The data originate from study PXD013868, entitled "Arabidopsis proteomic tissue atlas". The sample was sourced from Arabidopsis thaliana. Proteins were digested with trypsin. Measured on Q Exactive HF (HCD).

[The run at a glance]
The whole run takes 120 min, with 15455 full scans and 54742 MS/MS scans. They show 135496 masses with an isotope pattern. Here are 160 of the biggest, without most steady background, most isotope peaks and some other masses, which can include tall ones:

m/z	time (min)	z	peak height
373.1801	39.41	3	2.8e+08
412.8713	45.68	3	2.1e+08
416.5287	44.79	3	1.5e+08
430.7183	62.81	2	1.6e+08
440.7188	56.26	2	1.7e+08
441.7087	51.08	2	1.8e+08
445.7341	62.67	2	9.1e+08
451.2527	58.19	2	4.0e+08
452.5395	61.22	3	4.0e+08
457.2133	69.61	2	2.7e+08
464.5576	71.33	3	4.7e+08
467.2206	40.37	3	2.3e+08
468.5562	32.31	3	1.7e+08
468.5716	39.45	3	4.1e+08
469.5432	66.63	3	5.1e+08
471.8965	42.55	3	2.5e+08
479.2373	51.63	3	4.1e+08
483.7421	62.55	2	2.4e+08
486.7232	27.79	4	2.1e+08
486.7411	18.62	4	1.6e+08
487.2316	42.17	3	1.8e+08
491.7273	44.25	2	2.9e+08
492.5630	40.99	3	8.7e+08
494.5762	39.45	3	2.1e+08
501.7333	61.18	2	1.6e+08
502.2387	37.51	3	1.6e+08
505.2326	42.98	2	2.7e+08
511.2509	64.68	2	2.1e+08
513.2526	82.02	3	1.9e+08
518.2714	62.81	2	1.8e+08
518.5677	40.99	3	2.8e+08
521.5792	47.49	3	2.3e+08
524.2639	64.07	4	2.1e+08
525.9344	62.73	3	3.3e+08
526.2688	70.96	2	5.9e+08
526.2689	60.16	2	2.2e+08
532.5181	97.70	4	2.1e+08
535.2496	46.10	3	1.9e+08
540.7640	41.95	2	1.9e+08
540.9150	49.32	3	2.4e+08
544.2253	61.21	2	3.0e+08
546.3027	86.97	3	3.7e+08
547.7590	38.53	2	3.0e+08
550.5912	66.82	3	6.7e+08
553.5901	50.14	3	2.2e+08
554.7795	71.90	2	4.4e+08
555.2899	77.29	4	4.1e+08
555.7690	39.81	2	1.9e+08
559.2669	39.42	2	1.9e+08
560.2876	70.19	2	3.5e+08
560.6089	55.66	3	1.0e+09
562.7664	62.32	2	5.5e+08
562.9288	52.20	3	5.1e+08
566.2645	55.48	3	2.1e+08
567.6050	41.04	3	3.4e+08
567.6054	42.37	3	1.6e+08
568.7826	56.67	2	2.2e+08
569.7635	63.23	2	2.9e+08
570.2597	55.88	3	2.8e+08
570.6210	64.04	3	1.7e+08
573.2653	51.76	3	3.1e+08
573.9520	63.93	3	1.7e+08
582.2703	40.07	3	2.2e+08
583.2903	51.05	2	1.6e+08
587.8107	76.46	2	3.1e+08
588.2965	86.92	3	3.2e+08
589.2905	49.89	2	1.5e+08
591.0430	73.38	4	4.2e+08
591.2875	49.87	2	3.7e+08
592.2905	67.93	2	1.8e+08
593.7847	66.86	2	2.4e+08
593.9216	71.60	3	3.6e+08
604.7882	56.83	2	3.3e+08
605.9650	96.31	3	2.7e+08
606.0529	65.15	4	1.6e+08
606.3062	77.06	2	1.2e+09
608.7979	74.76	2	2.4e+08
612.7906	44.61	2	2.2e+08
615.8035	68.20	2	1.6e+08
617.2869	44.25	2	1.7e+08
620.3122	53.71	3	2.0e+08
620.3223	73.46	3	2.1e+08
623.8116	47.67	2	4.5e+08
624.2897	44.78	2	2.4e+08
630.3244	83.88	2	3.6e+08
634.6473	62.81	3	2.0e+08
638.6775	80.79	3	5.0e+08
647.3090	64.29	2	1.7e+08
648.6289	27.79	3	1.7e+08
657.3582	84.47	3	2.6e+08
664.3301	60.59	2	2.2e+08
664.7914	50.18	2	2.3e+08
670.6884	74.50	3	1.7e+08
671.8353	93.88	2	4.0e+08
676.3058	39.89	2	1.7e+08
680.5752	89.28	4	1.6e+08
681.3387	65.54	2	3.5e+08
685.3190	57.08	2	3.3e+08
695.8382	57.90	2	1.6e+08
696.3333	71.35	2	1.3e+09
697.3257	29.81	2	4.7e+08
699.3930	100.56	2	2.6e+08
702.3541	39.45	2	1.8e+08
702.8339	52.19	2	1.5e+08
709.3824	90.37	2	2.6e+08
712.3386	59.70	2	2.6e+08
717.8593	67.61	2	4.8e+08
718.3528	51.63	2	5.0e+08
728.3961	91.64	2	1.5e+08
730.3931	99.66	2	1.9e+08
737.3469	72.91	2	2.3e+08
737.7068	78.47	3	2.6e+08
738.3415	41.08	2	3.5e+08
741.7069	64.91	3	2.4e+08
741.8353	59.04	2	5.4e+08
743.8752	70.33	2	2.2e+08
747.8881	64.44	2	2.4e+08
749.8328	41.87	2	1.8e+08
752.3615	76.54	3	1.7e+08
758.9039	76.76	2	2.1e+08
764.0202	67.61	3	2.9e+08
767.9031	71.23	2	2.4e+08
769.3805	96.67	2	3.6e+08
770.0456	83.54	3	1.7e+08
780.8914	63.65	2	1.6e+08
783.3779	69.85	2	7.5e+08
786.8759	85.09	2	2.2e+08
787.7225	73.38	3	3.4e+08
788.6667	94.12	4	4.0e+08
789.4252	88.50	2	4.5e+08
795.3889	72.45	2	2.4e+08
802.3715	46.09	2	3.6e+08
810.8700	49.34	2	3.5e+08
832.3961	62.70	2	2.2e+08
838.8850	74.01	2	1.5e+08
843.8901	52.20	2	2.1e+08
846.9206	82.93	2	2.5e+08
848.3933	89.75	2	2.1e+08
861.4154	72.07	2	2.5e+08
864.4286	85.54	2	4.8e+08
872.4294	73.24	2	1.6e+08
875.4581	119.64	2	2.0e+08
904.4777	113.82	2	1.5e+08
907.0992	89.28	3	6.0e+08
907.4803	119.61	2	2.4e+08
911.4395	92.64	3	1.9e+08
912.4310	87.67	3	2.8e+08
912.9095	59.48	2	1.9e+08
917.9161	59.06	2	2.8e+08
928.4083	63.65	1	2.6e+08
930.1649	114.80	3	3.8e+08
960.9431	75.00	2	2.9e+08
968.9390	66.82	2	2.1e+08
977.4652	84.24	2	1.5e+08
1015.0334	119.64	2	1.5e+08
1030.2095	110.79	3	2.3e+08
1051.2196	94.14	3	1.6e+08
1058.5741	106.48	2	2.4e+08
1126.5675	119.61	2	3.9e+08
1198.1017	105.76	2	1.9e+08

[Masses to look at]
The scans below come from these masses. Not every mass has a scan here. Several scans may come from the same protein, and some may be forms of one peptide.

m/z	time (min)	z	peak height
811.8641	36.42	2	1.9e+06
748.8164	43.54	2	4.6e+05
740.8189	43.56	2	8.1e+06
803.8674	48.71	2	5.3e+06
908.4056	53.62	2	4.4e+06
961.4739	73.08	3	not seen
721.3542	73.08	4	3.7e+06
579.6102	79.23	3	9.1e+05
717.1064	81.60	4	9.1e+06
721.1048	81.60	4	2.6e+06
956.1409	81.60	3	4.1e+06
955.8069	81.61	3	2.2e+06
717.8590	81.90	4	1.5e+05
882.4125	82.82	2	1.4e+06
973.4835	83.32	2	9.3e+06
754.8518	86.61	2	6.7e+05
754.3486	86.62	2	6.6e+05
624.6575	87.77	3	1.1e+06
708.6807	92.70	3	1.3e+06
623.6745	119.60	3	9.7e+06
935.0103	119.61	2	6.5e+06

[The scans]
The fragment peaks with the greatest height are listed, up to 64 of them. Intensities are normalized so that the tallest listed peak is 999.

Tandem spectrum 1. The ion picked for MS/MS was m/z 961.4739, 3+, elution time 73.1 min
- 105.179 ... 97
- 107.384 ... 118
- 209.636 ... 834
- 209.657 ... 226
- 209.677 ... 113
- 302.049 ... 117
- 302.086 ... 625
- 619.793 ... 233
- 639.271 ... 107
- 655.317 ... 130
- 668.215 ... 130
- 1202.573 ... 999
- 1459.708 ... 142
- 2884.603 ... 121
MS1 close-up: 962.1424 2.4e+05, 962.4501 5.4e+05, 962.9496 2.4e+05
Assignments: 1202.573 y10; 1459.708 y13; 619.793 b12^2+; 655.317 b13^2+
Suggested sequence: ELAM[+15.9949]EHANLAAAAIGSLPETDNEDVKR with an M+1 precursor
Estimated confidence: about even, 60%
Could also be: another sequence or form - about even, 40%

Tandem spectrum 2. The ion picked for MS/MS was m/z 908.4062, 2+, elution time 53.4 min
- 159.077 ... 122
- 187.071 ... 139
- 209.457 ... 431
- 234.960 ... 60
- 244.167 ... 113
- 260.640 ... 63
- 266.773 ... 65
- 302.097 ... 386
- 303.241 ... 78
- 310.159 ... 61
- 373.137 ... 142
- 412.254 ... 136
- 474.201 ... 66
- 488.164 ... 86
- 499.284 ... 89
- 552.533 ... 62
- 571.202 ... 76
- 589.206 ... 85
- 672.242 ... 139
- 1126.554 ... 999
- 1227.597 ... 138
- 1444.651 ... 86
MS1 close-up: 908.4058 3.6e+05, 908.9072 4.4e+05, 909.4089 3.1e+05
Assignments: 244.167 y2; 412.254 y4; 499.284 y5; 1126.554 y10; 1227.597 y11; 187.071 b2; 302.097 b3; 373.137 b4; 488.164 b5; 589.206 b6; 571.202 b6-H2O; 672.242 b7-H2O; 159.077 a2
Suggested sequence: DADADTTPNWETSPAPK
Estimated confidence: almost certain, 99%

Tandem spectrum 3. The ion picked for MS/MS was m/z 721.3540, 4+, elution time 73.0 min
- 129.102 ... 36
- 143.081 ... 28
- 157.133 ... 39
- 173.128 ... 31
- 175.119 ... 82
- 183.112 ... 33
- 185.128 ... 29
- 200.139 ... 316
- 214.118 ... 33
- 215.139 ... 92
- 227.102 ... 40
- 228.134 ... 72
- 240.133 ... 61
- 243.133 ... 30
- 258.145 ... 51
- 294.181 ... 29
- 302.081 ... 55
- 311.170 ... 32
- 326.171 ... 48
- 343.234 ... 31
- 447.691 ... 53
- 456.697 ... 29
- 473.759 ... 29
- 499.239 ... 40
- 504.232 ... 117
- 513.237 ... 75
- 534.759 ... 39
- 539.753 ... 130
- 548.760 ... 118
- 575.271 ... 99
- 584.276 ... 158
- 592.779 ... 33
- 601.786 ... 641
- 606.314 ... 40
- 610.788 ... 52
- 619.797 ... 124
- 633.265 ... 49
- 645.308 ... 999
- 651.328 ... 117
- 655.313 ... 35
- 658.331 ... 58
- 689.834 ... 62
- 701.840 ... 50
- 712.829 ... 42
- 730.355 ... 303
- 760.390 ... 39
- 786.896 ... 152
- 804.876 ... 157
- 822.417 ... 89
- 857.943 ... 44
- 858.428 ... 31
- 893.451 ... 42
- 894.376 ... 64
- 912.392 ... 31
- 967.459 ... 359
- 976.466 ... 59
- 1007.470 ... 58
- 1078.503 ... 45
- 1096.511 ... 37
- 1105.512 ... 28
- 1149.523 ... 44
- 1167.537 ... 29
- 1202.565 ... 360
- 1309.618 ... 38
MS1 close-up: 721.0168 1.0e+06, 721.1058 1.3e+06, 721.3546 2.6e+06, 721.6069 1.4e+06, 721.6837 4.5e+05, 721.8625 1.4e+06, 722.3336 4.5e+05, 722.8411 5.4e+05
Assignments: 175.119 y1; 760.390 y6; 976.466 y8; 1105.512 y9; 1202.565 y10; 601.786 y10^2+; 658.331 y11^2+; 701.840 y12^2+; 730.355 y13^2+; 786.896 y14^2+; 822.417 y15^2+; 857.943 y16^2+; 893.451 y17^2+; 243.133 b2; 912.392 b8; 456.697 b8^2+; 513.237 b9^2+; 1096.511 b10; 548.760 b10^2+; 1167.537 b11; 584.276 b11^2+; 619.797 b12^2+; 1309.618 b13; 655.313 b13^2+; 592.779 y10-H2O^2+; 894.376 b8-H2O; 447.691 b8-H2O^2+; 1007.470 b9-H2O; 504.232 b9-H2O^2+; 1078.503 b10-H2O; 539.753 b10-H2O^2+; 1149.523 b11-H2O; 575.271 b11-H2O^2+; 610.788 b12-H2O^2+; 215.139 a2; 143.081 int AA; 157.133 int LA-CO; 185.128 int LA; 200.139 int NL-CO; 214.118 int AAA; 227.102 int PE; 228.134 int NL; 240.133 int IGS-H2O; 258.145 int IGS
Suggested sequence: ELAM[+15.9949]EHANLAAAAIGSLPETDNEDVKR with an M+1 precursor
Estimated confidence: almost certain, 99%

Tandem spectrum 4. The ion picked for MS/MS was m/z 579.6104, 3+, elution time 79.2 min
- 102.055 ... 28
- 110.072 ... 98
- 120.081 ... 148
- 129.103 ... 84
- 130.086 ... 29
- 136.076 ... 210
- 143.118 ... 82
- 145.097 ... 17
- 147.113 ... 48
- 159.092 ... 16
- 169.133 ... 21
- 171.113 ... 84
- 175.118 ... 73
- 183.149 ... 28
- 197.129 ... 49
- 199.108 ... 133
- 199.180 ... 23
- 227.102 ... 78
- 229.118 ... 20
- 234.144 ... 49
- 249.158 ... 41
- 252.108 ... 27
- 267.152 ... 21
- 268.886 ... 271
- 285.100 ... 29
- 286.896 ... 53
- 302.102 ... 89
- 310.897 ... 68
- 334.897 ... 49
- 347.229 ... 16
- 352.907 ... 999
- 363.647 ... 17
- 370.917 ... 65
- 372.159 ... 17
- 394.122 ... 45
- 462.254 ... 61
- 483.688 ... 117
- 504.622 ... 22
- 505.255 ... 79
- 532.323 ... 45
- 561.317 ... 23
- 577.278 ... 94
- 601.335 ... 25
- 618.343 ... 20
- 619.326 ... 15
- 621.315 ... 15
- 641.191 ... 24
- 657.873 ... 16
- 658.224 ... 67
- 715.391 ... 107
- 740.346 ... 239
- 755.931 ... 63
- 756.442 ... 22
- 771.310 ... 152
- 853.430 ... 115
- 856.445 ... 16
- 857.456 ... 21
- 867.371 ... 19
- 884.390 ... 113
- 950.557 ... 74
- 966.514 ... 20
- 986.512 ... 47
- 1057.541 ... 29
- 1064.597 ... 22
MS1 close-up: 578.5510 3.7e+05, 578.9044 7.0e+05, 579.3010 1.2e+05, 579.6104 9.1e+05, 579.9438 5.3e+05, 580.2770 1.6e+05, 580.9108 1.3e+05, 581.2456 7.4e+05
Assignments: 147.113 y1; 234.144 y2; 347.229 y3; 462.254 y4; 577.278 y5; 740.346 y6; 853.430 y7; 966.514 y8; 658.224 b6; 771.310 b7; 884.390 b8; 129.103 y1-H2O; 130.086 y1-NH3; 867.371 b8-NH3; 394.122 int YDD; 110.072 imm H; 136.076 imm Y
Suggested sequence: DNGM[+15.9949]H[+15.9949]ALIIYDDLSK
Estimated confidence: more likely than not, 70%
Could also be: another sequence or form - less likely, 30%

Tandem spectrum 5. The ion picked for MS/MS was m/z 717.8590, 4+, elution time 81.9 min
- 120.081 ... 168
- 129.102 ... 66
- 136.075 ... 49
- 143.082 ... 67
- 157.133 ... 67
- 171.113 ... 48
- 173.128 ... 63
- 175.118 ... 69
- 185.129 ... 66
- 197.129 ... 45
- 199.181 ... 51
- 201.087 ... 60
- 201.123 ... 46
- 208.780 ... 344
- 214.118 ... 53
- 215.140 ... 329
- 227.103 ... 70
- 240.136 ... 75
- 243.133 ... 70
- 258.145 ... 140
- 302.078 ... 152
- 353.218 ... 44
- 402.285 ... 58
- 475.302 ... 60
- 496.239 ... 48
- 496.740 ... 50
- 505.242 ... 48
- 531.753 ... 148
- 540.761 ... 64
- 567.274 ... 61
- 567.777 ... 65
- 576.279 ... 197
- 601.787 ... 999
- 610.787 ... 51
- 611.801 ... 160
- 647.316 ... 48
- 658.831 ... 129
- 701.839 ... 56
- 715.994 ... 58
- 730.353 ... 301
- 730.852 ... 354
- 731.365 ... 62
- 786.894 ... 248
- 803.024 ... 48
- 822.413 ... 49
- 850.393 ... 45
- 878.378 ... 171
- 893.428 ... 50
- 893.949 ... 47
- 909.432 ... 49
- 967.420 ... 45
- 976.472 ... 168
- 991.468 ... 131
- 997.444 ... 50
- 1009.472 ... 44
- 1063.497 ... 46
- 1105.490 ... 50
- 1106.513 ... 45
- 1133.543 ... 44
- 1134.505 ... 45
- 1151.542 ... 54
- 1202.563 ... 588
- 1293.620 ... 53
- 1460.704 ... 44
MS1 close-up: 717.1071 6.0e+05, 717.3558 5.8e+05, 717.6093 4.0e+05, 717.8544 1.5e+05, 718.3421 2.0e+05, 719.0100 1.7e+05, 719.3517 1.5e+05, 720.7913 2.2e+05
Assignments: 175.118 y1; 402.285 y3; 976.472 y8; 1202.563 y10; 601.787 y10^2+; 701.839 y12^2+; 730.353 y13^2+; 786.894 y14^2+; 822.413 y15^2+; 243.133 b2; 1009.472 b9; 505.242 b9^2+; 540.761 b10^2+; 1151.542 b11; 576.279 b11^2+; 611.801 b12^2+; 1293.620 b13; 647.316 b13^2+; 878.378 b8-H2O; 991.468 b9-H2O; 496.239 b9-H2O^2+; 1063.497 b10-NH3; 531.753 b10-H2O^2+; 1133.543 b11-H2O; 1134.505 b11-NH3; 567.274 b11-H2O^2+; 215.140 a2; 143.082 int AA; 157.133 int LA-CO; 171.113 int IG; 173.128 int SL-CO; 185.129 int LA; 201.123 int SL; 214.118 int AAA; 227.103 int PE; 240.136 int IGS-H2O; 258.145 int IGS; 496.740 b9-H2O^2+ isotope; 567.777 b11-H2O^2+ isotope; 730.852 y13^2+ isotope
Suggested sequence: ELAMEHANLAAAAIGSLPETDNEDVKR with an M+3 precursor
Estimated confidence: almost certain, 99%

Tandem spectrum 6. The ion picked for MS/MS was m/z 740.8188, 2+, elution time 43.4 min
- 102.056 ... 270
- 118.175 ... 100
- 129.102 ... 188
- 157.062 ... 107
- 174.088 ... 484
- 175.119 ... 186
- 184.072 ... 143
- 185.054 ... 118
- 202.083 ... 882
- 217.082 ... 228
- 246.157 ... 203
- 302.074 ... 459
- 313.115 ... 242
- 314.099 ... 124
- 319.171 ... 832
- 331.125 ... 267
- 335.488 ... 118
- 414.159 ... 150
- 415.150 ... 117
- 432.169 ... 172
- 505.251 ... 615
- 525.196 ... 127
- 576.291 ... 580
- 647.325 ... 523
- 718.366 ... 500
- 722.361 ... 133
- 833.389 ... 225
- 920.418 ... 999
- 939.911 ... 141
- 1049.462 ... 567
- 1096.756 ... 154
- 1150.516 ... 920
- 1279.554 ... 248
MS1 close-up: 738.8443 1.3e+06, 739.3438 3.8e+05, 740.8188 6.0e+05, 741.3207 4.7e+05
Assignments: 175.119 y1; 319.171 y3; 505.251 y4; 576.291 y5; 647.325 y6; 718.366 y7; 833.389 y8; 920.418 y9; 1049.462 y10; 1150.516 y11; 1279.554 y12; 202.083 b2; 331.125 b3; 432.169 b4; 184.072 b2-H2O; 185.054 b2-NH3; 313.115 b3-H2O; 314.099 b3-NH3; 414.159 b4-H2O; 415.150 b4-NH3; 174.088 a2; 217.082 int SE; 102.056 imm E
Suggested sequence: NSETESDAAAWGSR
Estimated confidence: almost certain, 99%

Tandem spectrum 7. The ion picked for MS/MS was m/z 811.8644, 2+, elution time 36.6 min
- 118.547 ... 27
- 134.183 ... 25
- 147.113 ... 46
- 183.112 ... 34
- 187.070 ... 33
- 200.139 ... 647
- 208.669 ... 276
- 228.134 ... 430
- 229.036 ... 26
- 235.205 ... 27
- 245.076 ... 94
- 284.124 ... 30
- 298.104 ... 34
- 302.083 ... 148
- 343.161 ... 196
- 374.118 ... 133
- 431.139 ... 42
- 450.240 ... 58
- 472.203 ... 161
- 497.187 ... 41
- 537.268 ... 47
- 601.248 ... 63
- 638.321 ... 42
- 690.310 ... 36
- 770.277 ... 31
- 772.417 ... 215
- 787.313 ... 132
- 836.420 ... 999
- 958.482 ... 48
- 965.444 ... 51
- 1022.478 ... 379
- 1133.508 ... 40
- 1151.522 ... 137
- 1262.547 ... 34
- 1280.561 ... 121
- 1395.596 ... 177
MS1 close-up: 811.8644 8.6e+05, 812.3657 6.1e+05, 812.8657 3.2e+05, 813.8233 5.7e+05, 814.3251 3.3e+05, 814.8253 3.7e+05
Assignments: 147.113 y1; 450.240 y4; 537.268 y5; 638.321 y6; 836.420 y8; 965.444 y9; 1022.478 y10; 1151.522 y11; 1280.561 y12; 1395.596 y13; 228.134 b2; 343.161 b3; 472.203 b4; 601.248 b5; 787.313 b7; 772.417 y8-CH4SO; 958.482 y10-CH4SO; 1133.508 y11-H2O; 1262.547 y12-H2O; 770.277 b7-NH3; 200.139 a2; 187.070 int EG; 245.076 int DE; 284.124 int GEP; 374.118 int DEE; 431.139 int DEEG
Suggested sequence: NLDEEGEPTTSGM[+15.9949]VK
Estimated confidence: almost certain, 99%

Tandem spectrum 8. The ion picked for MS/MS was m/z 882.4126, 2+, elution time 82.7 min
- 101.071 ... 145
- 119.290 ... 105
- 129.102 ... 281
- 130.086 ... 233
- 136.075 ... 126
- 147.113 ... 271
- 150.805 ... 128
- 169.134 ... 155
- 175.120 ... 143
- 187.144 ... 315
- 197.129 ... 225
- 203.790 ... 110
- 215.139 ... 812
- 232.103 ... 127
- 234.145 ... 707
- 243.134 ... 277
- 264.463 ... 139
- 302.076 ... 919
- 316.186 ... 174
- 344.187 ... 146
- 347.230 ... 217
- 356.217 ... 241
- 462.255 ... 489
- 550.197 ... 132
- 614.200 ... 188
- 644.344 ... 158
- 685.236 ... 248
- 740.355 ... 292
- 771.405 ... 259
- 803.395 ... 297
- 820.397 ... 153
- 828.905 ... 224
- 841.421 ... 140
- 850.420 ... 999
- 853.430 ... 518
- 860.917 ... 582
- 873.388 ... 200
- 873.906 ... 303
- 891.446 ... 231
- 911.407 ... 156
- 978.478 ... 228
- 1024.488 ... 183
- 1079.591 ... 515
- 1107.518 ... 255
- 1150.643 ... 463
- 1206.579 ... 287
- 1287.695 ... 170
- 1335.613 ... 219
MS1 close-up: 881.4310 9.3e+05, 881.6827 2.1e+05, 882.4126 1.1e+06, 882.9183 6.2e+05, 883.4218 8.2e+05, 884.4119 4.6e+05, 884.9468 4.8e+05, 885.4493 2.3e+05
Assignments: 147.113 y1; 234.145 y2; 347.230 y3; 462.255 y4; 740.355 y6; 853.430 y7; 1079.591 y9; 1150.643 y10; 1287.695 y11; 644.344 y11^2+; 803.395 y14^2+; 614.200 b5; 685.236 b6; 911.407 b8; 1024.488 b9; 129.102 y1-H2O; 130.086 y1-NH3; 771.405 y14-CH4SO^2+; 550.197 b5-CH4SO; 850.420 parent-CH4SO^2+; 873.906 parent-NH3^2+; 136.075 imm Y
Suggested sequence: [+43.0058]-DNGM[+15.9949]HALIIYDDLSK
Estimated confidence: more likely than not, 75%
Could also be: another sequence or form - less likely, 25%

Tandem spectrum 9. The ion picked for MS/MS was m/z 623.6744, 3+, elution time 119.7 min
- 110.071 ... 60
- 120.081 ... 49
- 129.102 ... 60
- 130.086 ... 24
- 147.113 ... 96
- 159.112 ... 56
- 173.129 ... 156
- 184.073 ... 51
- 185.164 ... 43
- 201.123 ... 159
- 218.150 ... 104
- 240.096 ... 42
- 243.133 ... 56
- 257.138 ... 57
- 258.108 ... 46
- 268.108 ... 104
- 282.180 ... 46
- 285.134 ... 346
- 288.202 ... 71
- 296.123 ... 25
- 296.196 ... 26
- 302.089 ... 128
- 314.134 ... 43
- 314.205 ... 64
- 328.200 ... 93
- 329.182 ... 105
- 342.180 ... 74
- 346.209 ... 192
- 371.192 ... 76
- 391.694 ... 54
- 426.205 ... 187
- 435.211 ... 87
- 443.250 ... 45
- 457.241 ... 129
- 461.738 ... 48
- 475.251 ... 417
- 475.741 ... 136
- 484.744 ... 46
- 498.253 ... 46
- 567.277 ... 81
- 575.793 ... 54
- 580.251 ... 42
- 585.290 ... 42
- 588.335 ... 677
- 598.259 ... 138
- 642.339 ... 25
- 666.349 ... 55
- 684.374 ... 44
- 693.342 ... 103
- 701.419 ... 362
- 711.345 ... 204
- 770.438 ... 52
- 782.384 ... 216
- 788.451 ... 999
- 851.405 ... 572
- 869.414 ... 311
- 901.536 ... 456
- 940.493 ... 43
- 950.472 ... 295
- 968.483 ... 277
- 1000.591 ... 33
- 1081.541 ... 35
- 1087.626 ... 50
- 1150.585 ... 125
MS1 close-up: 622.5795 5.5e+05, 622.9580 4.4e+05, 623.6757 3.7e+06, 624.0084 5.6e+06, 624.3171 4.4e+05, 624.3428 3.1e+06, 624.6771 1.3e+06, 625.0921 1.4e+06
Assignments: 147.113 y1; 218.150 y2; 346.209 y3; 475.251 y4; 588.335 y5; 701.419 y6; 788.451 y7; 901.536 y8; 1087.626 y10; 285.134 b2; 598.259 b5; 711.345 b6; 782.384 b7; 391.694 b7^2+; 869.414 b8; 435.211 b8^2+; 968.483 b9; 484.744 b9^2+; 129.102 y1-H2O; 130.086 y1-NH3; 201.123 y2-NH3; 328.200 y3-H2O; 329.182 y3-NH3; 457.241 y4-H2O; 770.438 y7-H2O; 580.251 b5-H2O; 851.405 b8-H2O; 426.205 b8-H2O^2+; 950.472 b9-H2O; 475.741 b9-H2O^2+; 1150.585 b11-H2O; 575.793 b11-H2O^2+; 257.138 a2; 940.493 a9; 240.096 int EQ-H2O; 243.133 int LE; 258.108 int EQ; 296.123 int PDT-H2O; 296.196 int LSL-H2O; 314.134 int PDT; 314.205 int LSL; 371.192 int LEQ; 443.250 int SLLE; 498.253 int PDTIA; 585.290 int PDTIAS; 110.071 imm H; 120.081 imm F
Suggested sequence: FHPDTIASVLSLLEQAK
Estimated confidence: almost certain, 99%

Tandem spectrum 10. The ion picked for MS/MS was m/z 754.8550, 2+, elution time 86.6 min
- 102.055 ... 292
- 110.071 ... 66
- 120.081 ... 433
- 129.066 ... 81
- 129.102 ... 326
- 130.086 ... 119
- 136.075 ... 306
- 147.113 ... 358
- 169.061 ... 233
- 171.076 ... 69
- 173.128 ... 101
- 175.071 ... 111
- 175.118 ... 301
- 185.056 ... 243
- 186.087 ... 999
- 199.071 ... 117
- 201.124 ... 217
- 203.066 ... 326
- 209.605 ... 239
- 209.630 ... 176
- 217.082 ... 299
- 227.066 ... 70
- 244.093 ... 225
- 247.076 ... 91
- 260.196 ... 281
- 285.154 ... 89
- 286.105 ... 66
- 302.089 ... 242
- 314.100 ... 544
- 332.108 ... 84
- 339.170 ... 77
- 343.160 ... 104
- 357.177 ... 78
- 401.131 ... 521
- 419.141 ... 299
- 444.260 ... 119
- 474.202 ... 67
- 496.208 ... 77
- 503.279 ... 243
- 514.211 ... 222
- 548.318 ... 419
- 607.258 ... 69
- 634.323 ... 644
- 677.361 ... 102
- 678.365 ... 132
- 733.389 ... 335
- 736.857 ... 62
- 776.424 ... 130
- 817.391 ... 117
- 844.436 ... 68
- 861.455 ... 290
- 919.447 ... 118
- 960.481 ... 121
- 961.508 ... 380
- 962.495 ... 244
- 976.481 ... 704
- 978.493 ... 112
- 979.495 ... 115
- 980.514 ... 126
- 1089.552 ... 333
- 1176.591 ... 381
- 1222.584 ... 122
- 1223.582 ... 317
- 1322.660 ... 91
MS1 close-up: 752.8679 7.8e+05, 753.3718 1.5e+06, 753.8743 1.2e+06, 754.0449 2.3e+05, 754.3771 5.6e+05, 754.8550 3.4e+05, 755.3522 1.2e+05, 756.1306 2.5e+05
Assignments: 147.113 y1; 260.196 y2; 503.279 y4; 634.323 y5; 733.389 y6; 861.455 y7; 976.481 y8; 1089.552 y9; 1176.591 y10; 203.066 b2; 332.108 b3; 419.141 b4; 129.102 y1-H2O; 130.086 y1-NH3; 185.056 b2-H2O; 314.100 b3-H2O; 401.131 b4-H2O; 514.211 b5-H2O; 175.071 a2; 173.128 int SL-CO; 199.071 int SE-H2O; 201.124 int SL; 217.082 int SE; 244.093 int DQ; 343.160 int DQV; 357.177 int LDQ; 474.202 int DQVM; 102.055 imm E
Suggested sequence: DSESLDQVMNEIK with an M+1 precursor
Estimated confidence: almost certain, 99%

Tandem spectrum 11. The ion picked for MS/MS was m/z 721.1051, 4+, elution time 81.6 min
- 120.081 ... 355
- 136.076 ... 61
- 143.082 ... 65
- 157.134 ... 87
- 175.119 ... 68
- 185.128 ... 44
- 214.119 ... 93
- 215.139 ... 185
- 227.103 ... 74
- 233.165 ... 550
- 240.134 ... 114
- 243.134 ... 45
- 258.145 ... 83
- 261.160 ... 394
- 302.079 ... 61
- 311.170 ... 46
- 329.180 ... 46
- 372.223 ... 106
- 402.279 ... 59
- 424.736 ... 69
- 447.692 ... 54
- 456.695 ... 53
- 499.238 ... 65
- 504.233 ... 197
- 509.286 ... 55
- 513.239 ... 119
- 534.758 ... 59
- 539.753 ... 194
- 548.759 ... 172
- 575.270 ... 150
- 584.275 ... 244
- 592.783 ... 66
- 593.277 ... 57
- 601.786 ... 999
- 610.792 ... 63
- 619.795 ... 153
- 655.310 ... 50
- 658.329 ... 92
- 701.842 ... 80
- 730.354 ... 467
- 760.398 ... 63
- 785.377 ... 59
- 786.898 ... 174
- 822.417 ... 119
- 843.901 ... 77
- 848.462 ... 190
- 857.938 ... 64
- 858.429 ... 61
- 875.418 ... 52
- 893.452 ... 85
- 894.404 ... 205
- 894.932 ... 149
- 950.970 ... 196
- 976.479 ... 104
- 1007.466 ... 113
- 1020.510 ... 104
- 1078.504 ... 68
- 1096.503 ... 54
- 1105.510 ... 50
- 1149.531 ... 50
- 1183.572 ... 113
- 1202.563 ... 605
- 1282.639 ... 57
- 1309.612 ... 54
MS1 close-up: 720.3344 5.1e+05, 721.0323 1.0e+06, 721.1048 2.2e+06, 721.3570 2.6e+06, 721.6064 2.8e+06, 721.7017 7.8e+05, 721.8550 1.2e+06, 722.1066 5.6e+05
Assignments: 175.119 y1; 402.279 y3; 760.398 y6; 875.418 y7; 976.479 y8; 1105.510 y9; 1202.563 y10; 601.786 y10^2+; 658.329 y11^2+; 701.842 y12^2+; 730.354 y13^2+; 786.898 y14^2+; 822.417 y15^2+; 857.938 y16^2+; 893.452 y17^2+; 243.134 b2; 456.695 b8^2+; 513.239 b9^2+; 1096.503 b10; 548.759 b10^2+; 584.275 b11^2+; 619.795 b12^2+; 1309.612 b13; 655.310 b13^2+; 592.783 y10-H2O^2+; 593.277 y10-NH3^2+; 447.692 b8-H2O^2+; 1007.466 b9-H2O; 504.233 b9-H2O^2+; 1078.504 b10-H2O; 539.753 b10-H2O^2+; 1149.531 b11-H2O; 575.270 b11-H2O^2+; 610.792 b12-H2O^2+; 215.139 a2; 143.082 int AA; 157.134 int LA-CO; 185.128 int LA; 214.119 int AAA; 227.103 int PE; 240.134 int IGS-H2O; 258.145 int IGS; 329.180 int AIGS
Suggested sequence: ELAM[+15.9949]EHANLAAAAIGSLPETDNEDVKR
Estimated confidence: almost certain, 99%
Likely also present: FLLTSTSEVYGDPLEHPQK/3 at m/z 721.03, with 261.160 b2; 372.223 y3; 509.286 y4; 848.462 y7; 1020.510 y9; 1183.572 y10; 1282.639 y11

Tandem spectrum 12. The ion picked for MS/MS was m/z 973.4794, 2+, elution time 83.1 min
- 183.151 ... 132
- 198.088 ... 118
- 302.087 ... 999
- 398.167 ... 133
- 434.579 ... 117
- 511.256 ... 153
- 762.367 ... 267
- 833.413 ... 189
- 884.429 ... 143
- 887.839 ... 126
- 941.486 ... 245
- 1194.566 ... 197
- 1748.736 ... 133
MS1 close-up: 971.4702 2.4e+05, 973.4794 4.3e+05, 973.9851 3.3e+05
Assignments: 762.367 y6; 833.413 y7; 1194.566 y10; 511.256 b5; 183.151 a2; 941.486 parent-CH4SO^2+; 398.167 int PQGD
Suggested sequence: LPQGDQLFVDAPEM[+15.9949]IEK
Estimated confidence: highly likely, 90%

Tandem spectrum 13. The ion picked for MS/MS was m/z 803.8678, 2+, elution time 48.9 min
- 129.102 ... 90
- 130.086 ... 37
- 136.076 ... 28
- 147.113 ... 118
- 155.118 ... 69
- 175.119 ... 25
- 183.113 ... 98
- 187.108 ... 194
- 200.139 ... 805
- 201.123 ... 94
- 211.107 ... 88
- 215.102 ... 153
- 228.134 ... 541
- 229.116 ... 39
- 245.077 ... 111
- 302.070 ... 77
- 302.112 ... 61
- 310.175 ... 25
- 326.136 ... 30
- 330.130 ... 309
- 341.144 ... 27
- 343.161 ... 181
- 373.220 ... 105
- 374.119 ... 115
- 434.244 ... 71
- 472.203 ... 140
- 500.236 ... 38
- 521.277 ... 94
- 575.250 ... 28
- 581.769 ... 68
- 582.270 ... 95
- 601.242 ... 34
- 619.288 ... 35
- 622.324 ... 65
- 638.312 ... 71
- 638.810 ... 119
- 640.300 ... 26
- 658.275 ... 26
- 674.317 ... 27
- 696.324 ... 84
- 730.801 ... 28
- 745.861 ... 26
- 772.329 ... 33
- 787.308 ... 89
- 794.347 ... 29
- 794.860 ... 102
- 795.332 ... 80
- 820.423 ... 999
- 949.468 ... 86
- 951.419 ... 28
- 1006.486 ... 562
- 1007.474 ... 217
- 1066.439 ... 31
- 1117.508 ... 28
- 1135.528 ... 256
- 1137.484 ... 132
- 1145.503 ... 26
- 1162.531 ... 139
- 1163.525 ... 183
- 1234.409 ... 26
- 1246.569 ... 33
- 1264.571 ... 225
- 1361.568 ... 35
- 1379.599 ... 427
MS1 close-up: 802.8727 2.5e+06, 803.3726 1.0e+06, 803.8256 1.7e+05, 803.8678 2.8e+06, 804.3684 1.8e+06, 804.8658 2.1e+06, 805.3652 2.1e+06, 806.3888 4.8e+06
Relative to scan 7, this peptide measures about 15.99 Da lighter. Recurring here: that scan's b2, b3, b4, b5, b7 and y1. Shifted by that mass: scan 7's y4 to 434.244, y5 to 521.277, y6 to 622.324, y8 to 820.423, y9 to 949.468.
Assignments: 147.113 y1; 434.244 y4; 521.277 y5; 622.324 y6; 820.423 y8; 949.468 y9; 1006.486 y10; 1135.528 y11; 1264.571 y12; 1379.599 y13; 228.134 b2; 343.161 b3; 472.203 b4; 601.242 b5; 658.275 b6; 787.308 b7; 129.102 y1-H2O; 130.086 y1-NH3; 1117.508 y11-H2O; 1246.569 y12-H2O; 211.107 b2-NH3; 326.136 b3-NH3; 200.139 a2; 794.860 parent-H2O^2+; 201.123 int LD-CO; 229.116 int LD; 245.077 int DE; 374.119 int DEE; 575.250 int PTTSGM
Suggested sequence: NLDEEGEPTTSGMVK
Estimated confidence: almost certain, 99%

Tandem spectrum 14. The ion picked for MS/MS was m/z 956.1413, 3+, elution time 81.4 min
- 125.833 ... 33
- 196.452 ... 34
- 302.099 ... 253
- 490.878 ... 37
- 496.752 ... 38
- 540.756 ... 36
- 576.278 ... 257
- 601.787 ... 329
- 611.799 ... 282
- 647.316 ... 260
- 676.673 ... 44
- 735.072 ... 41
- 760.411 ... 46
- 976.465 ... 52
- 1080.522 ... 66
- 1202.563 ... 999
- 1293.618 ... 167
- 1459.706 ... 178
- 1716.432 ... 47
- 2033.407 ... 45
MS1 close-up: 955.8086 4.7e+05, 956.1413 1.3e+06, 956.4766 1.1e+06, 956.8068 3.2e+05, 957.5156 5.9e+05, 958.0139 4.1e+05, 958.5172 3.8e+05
Assignments: 976.465 y8; 1202.563 y10; 601.787 y10^2+; 1459.706 y13; 1080.522 b10; 540.756 b10^2+; 576.278 b11^2+; 611.799 b12^2+; 1293.618 b13; 647.316 b13^2+
Suggested sequence: ELAMEHANLAAAAIGSLPETDNEDVKR with an M+1 precursor
Estimated confidence: highly likely, 90%

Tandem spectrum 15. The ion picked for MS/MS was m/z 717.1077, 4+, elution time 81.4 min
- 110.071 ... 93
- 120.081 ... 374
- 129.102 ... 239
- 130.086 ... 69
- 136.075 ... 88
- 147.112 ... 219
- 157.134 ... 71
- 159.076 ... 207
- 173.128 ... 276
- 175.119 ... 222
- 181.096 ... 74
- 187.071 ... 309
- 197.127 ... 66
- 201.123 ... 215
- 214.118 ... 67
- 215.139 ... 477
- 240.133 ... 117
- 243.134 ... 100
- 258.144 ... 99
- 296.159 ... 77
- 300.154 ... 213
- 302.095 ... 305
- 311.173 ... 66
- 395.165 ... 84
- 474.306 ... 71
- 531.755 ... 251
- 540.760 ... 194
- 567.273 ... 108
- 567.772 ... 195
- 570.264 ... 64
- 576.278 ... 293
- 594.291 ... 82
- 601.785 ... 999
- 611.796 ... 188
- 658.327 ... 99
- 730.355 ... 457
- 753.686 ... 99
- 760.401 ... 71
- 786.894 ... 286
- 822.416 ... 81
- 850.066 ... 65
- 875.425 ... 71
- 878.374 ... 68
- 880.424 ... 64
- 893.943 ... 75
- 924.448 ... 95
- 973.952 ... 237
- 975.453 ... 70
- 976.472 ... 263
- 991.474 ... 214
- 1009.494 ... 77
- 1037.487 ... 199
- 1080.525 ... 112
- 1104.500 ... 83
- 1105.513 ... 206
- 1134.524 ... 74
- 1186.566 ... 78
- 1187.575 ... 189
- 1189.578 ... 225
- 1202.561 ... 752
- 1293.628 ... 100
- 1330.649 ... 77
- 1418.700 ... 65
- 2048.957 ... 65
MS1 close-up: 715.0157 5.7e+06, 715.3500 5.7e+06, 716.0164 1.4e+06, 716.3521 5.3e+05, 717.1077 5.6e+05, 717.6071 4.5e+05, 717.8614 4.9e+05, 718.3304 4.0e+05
Against scan 11, this peptide measures about 15.99 Da lighter. Recurring here: that scan's y8, y9, y10, y10^2+, y11^2+, y13^2+, y14^2+ and y15^2+. Moved by the same mass, divided by the ion's charge: that scan's b10 to 1080.525, b10^2+ to 540.760, b11^2+ to 576.278, b12^2+ to 611.796, b13 to 1293.628.
Assignments: 175.119 y1; 760.401 y6; 875.425 y7; 976.472 y8; 1105.513 y9; 1202.561 y10; 601.785 y10^2+; 658.327 y11^2+; 730.355 y13^2+; 786.894 y14^2+; 822.416 y15^2+; 243.134 b2; 1080.525 b10; 540.760 b10^2+; 576.278 b11^2+; 611.796 b12^2+; 1293.628 b13; 296.159 b3-H2O; 878.374 b8-H2O; 991.474 b9-H2O; 531.755 b10-H2O^2+; 1134.524 b11-NH3; 567.273 b11-H2O^2+; 567.772 b11-NH3^2+; 215.139 a2; 173.128 int SL-CO; 201.123 int SL; 214.118 int AAA; 240.133 int IGS-H2O; 258.144 int IGS; 110.071 imm H
Suggested sequence: ELAMEHANLAAAAIGSLPETDNEDVKR
Estimated confidence: almost certain, 99%

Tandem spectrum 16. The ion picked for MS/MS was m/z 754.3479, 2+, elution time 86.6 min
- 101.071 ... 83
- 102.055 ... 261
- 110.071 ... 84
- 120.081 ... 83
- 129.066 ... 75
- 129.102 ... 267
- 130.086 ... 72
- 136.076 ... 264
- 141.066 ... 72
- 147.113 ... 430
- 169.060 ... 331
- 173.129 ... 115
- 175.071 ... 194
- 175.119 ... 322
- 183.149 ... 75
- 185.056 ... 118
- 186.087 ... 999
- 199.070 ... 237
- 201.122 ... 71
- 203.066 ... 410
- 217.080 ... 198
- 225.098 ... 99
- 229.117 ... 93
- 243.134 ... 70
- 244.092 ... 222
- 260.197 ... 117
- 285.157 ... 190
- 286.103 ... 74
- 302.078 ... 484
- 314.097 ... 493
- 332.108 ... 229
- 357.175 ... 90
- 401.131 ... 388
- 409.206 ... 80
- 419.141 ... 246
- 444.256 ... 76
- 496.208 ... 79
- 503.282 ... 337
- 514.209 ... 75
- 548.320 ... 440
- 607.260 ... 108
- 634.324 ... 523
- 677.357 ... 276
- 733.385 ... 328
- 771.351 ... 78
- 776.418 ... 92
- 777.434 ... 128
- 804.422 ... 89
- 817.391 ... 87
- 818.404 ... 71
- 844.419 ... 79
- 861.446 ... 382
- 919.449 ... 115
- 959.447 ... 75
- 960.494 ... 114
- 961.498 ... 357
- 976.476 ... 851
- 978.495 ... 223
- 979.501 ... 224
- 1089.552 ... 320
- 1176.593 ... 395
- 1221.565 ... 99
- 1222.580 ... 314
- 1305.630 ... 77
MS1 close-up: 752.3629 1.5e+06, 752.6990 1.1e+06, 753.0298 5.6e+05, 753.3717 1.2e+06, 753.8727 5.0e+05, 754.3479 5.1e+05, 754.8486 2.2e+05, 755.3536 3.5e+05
Assignments: 147.113 y1; 260.197 y2; 503.282 y4; 634.324 y5; 733.385 y6; 861.446 y7; 976.476 y8; 1089.552 y9; 1176.593 y10; 1305.630 y11; 203.066 b2; 332.108 b3; 419.141 b4; 129.102 y1-H2O; 130.086 y1-NH3; 844.419 y7-NH3; 959.447 y8-NH3; 185.056 b2-H2O; 314.097 b3-H2O; 401.131 b4-H2O; 514.209 b5-H2O; 175.071 a2; 173.129 int SL-CO; 199.070 int SE-H2O; 201.122 int SL; 217.080 int SE; 229.117 int LD; 243.134 int EI; 244.092 int DQ; 357.175 int LDQ; 101.071 imm Q; 102.055 imm E
Suggested sequence: DSESLDQVMNEIK
Estimated confidence: almost certain, 99%

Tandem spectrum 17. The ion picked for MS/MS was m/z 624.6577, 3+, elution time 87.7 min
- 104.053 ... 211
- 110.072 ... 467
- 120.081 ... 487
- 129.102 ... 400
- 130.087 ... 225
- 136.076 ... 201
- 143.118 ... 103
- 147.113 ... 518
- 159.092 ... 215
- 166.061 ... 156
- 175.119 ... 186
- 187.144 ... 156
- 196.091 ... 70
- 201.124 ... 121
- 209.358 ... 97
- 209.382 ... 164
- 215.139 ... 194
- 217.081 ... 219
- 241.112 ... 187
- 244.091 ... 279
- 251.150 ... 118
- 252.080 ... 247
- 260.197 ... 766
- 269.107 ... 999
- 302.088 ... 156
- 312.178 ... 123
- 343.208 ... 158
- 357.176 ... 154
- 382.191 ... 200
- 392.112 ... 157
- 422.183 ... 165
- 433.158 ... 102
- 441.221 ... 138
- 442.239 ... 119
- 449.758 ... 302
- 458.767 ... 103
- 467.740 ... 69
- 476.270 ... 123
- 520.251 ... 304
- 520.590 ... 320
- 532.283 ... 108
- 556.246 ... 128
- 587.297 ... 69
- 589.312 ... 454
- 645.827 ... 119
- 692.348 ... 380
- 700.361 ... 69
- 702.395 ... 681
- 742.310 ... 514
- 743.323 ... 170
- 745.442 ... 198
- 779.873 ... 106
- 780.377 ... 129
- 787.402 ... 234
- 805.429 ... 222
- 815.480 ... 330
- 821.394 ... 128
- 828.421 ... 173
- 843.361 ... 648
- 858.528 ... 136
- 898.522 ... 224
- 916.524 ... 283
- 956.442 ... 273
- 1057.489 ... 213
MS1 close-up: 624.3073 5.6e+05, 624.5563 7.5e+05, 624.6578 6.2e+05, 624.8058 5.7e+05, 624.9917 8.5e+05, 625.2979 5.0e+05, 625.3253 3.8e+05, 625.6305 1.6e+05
Assignments: 175.119 y1; 312.178 y2; 441.221 y3; 556.246 y4; 742.310 y6; 843.361 y7; 422.183 y7^2+; 956.442 y8; 1057.489 y9; 442.239 b4; 589.312 b5; 702.395 b6; 815.480 b7; 916.524 b8; 458.767 b8^2+; 898.522 b8-H2O; 449.758 b8-H2O^2+; 187.144 int LT-CO; 215.139 int LT; 110.072 imm H; 120.081 imm F
Suggested sequence: RGDLFLLTLTGEDEHR
Estimated confidence: almost certain, 99%

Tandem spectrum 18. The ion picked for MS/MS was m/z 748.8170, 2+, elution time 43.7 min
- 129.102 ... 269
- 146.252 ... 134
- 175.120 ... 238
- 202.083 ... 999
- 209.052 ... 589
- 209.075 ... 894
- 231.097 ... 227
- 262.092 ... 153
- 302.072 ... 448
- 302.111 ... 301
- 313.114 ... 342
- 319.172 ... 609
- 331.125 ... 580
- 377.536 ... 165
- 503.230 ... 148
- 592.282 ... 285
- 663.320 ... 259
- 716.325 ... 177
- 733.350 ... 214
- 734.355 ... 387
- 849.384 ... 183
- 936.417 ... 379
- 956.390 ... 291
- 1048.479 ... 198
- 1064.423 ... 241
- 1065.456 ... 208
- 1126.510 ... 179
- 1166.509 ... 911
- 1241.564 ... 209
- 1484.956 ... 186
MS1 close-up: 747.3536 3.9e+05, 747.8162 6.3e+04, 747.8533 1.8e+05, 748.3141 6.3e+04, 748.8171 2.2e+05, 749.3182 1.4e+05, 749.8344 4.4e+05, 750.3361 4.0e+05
Against scan 6, this peptide measures about 16.00 Da heavier. The peaks in common include scan 6's b2, b3, y1 and y3. Shifted by that mass: that scan's y5 to 592.282, y6 to 663.320, y7 to 734.355, y8 to 849.384, y9 to 936.417.
Assignments: 175.120 y1; 319.172 y3; 592.282 y5; 663.320 y6; 734.355 y7; 849.384 y8; 936.417 y9; 1065.456 y10; 1166.509 y11; 202.083 b2; 331.125 b3; 503.230 y4-H2O; 313.114 b3-H2O; 231.097 int ET
Suggested sequence: NSETESDAAAW[+15.9949]GSR
Estimated confidence: more likely than not, 75%
Could also be: another sequence or form - less likely, 25%

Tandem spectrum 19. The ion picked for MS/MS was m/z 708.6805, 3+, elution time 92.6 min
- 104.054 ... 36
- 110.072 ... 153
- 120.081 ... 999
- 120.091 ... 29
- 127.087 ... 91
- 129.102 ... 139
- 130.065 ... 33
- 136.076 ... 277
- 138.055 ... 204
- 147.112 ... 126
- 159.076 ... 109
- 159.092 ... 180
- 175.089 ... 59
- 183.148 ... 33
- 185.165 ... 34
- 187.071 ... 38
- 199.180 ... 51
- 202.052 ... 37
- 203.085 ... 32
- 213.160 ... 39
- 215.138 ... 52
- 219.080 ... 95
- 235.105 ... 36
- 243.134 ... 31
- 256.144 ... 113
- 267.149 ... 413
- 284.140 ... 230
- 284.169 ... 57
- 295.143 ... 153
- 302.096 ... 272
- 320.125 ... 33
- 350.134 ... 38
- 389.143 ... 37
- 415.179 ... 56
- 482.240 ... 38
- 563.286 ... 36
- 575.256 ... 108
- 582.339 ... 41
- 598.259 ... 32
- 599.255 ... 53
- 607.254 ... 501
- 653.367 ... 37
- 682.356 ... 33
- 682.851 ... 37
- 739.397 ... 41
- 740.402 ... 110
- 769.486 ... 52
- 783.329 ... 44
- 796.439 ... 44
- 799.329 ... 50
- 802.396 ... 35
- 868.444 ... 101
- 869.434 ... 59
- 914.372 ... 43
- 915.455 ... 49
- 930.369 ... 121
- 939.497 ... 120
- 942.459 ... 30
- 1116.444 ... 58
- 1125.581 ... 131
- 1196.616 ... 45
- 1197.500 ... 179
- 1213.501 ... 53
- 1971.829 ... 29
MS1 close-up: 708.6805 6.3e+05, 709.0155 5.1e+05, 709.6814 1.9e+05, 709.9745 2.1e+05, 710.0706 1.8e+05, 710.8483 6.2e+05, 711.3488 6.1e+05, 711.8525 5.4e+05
Assignments: 147.112 y1; 582.339 y6; 653.367 y7; 740.402 y8; 939.497 y10; 1125.581 y11; 563.286 y11^2+; 1196.616 y12; 915.455 y18^2+; 295.143 b2; 129.102 y1-H2O; 267.149 a2; 320.125 int GFD; 110.072 imm H; 120.081 imm F; 159.092 imm W
Suggested sequence: FFSNGFDLAWAQSAGHGAIK
Estimated confidence: highly likely, 90%

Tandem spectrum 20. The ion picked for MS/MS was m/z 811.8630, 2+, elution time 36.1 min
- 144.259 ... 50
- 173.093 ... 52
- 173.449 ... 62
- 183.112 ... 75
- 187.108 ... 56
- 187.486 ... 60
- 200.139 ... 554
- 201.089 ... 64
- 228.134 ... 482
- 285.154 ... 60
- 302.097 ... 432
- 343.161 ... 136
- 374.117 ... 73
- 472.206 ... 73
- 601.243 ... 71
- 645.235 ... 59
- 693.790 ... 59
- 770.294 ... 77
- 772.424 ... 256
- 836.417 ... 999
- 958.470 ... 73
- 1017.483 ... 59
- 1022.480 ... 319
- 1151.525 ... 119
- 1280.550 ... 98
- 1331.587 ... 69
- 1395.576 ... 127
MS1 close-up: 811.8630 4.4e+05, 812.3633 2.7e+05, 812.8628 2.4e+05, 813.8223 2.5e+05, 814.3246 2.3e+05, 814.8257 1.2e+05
Same precursor as scan 7. The peaks in common include that scan's b3, b4, b5, y8, y10, y11, y12 and y13.
Assignments: 836.417 y8; 1022.480 y10; 1151.525 y11; 1280.550 y12; 1395.576 y13; 228.134 b2; 343.161 b3; 472.206 b4; 601.243 b5; 772.424 y8-CH4SO; 1331.587 y13-CH4SO; 770.294 b7-NH3; 200.139 a2; 374.117 int DEE
Suggested sequence: NLDEEGEPTTSGM[+15.9949]VK
Estimated confidence: highly likely, 90%

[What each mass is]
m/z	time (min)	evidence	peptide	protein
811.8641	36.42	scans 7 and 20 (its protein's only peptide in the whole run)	NLDEEGEPTTSGM[+15.9949]VK	SPX2 (rests on one peptide)
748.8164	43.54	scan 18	NSETESDAAAW[+15.9949]GSR (uncertain)	NRPE1, if the peptide is right
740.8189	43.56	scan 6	NSETESDAAAWGSR	NRPE1
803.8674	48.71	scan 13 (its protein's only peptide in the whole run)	NLDEEGEPTTSGMVK	SPX2 (rests on one peptide)
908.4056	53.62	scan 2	DADADTTPNWETSPAPK	NRPE1
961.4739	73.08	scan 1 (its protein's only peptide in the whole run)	ELAM[+15.9949]EHANLAAAAIGSLPETDNEDVKR with an M+1 precursor (uncertain)	SPS3, if the peptide is right (rests on one peptide)
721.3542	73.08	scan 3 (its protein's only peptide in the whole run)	ELAM[+15.9949]EHANLAAAAIGSLPETDNEDVKR with an M+1 precursor	SPS3 (rests on one peptide)
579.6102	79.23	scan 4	DNGM[+15.9949]H[+15.9949]ALIIYDDLSK (uncertain)	ATPA, if the peptide is right
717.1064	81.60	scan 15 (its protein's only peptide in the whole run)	ELAMEHANLAAAAIGSLPETDNEDVKR	SPS3 (rests on one peptide)
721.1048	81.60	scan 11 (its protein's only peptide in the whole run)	ELAM[+15.9949]EHANLAAAAIGSLPETDNEDVKR	SPS3 (rests on one peptide)
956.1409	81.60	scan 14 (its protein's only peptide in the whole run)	ELAMEHANLAAAAIGSLPETDNEDVKR with an M+1 precursor	SPS3 (rests on one peptide)
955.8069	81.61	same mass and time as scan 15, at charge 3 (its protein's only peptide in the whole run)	ELAMEHANLAAAAIGSLPETDNEDVKR	SPS3 (rests on one peptide)
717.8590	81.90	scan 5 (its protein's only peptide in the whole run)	ELAMEHANLAAAAIGSLPETDNEDVKR with an M+3 precursor	SPS3 (rests on one peptide)
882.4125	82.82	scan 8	[+43.0058]-DNGM[+15.9949]HALIIYDDLSK (uncertain)	ATPA, if the peptide is right
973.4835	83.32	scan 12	LPQGDQLFVDAPEM[+15.9949]IEK	At4g31480
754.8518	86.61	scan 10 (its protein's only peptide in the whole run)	DSESLDQVMNEIK with an M+1 precursor	WAKL14 (rests on one peptide)
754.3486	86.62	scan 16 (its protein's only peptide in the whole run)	DSESLDQVMNEIK	WAKL14 (rests on one peptide)
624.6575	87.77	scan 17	RGDLFLLTLTGEDEHR	ECI3
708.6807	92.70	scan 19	FFSNGFDLAWAQSAGHGAIK	ECI3
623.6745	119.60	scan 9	FHPDTIASVLSLLEQAK	ECI3
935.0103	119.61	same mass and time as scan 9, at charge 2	FHPDTIASVLSLLEQAK	ECI3

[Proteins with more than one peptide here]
- Scans 2 and 6: 2 peptides of DNA-directed RNA polymerase V subunit 1 (NRPE1, Q5D869). These scans cover residues 1384-1400 and 1454-1467 of its 1976 residues. Scan 18 may belong here too.
- Scans 9, 17 and 19: 3 peptides of Enoyl-CoA delta isomerase 3 (ECI3, O23300). These scans cover residues 7-39 and 56-75 of its 238 residues.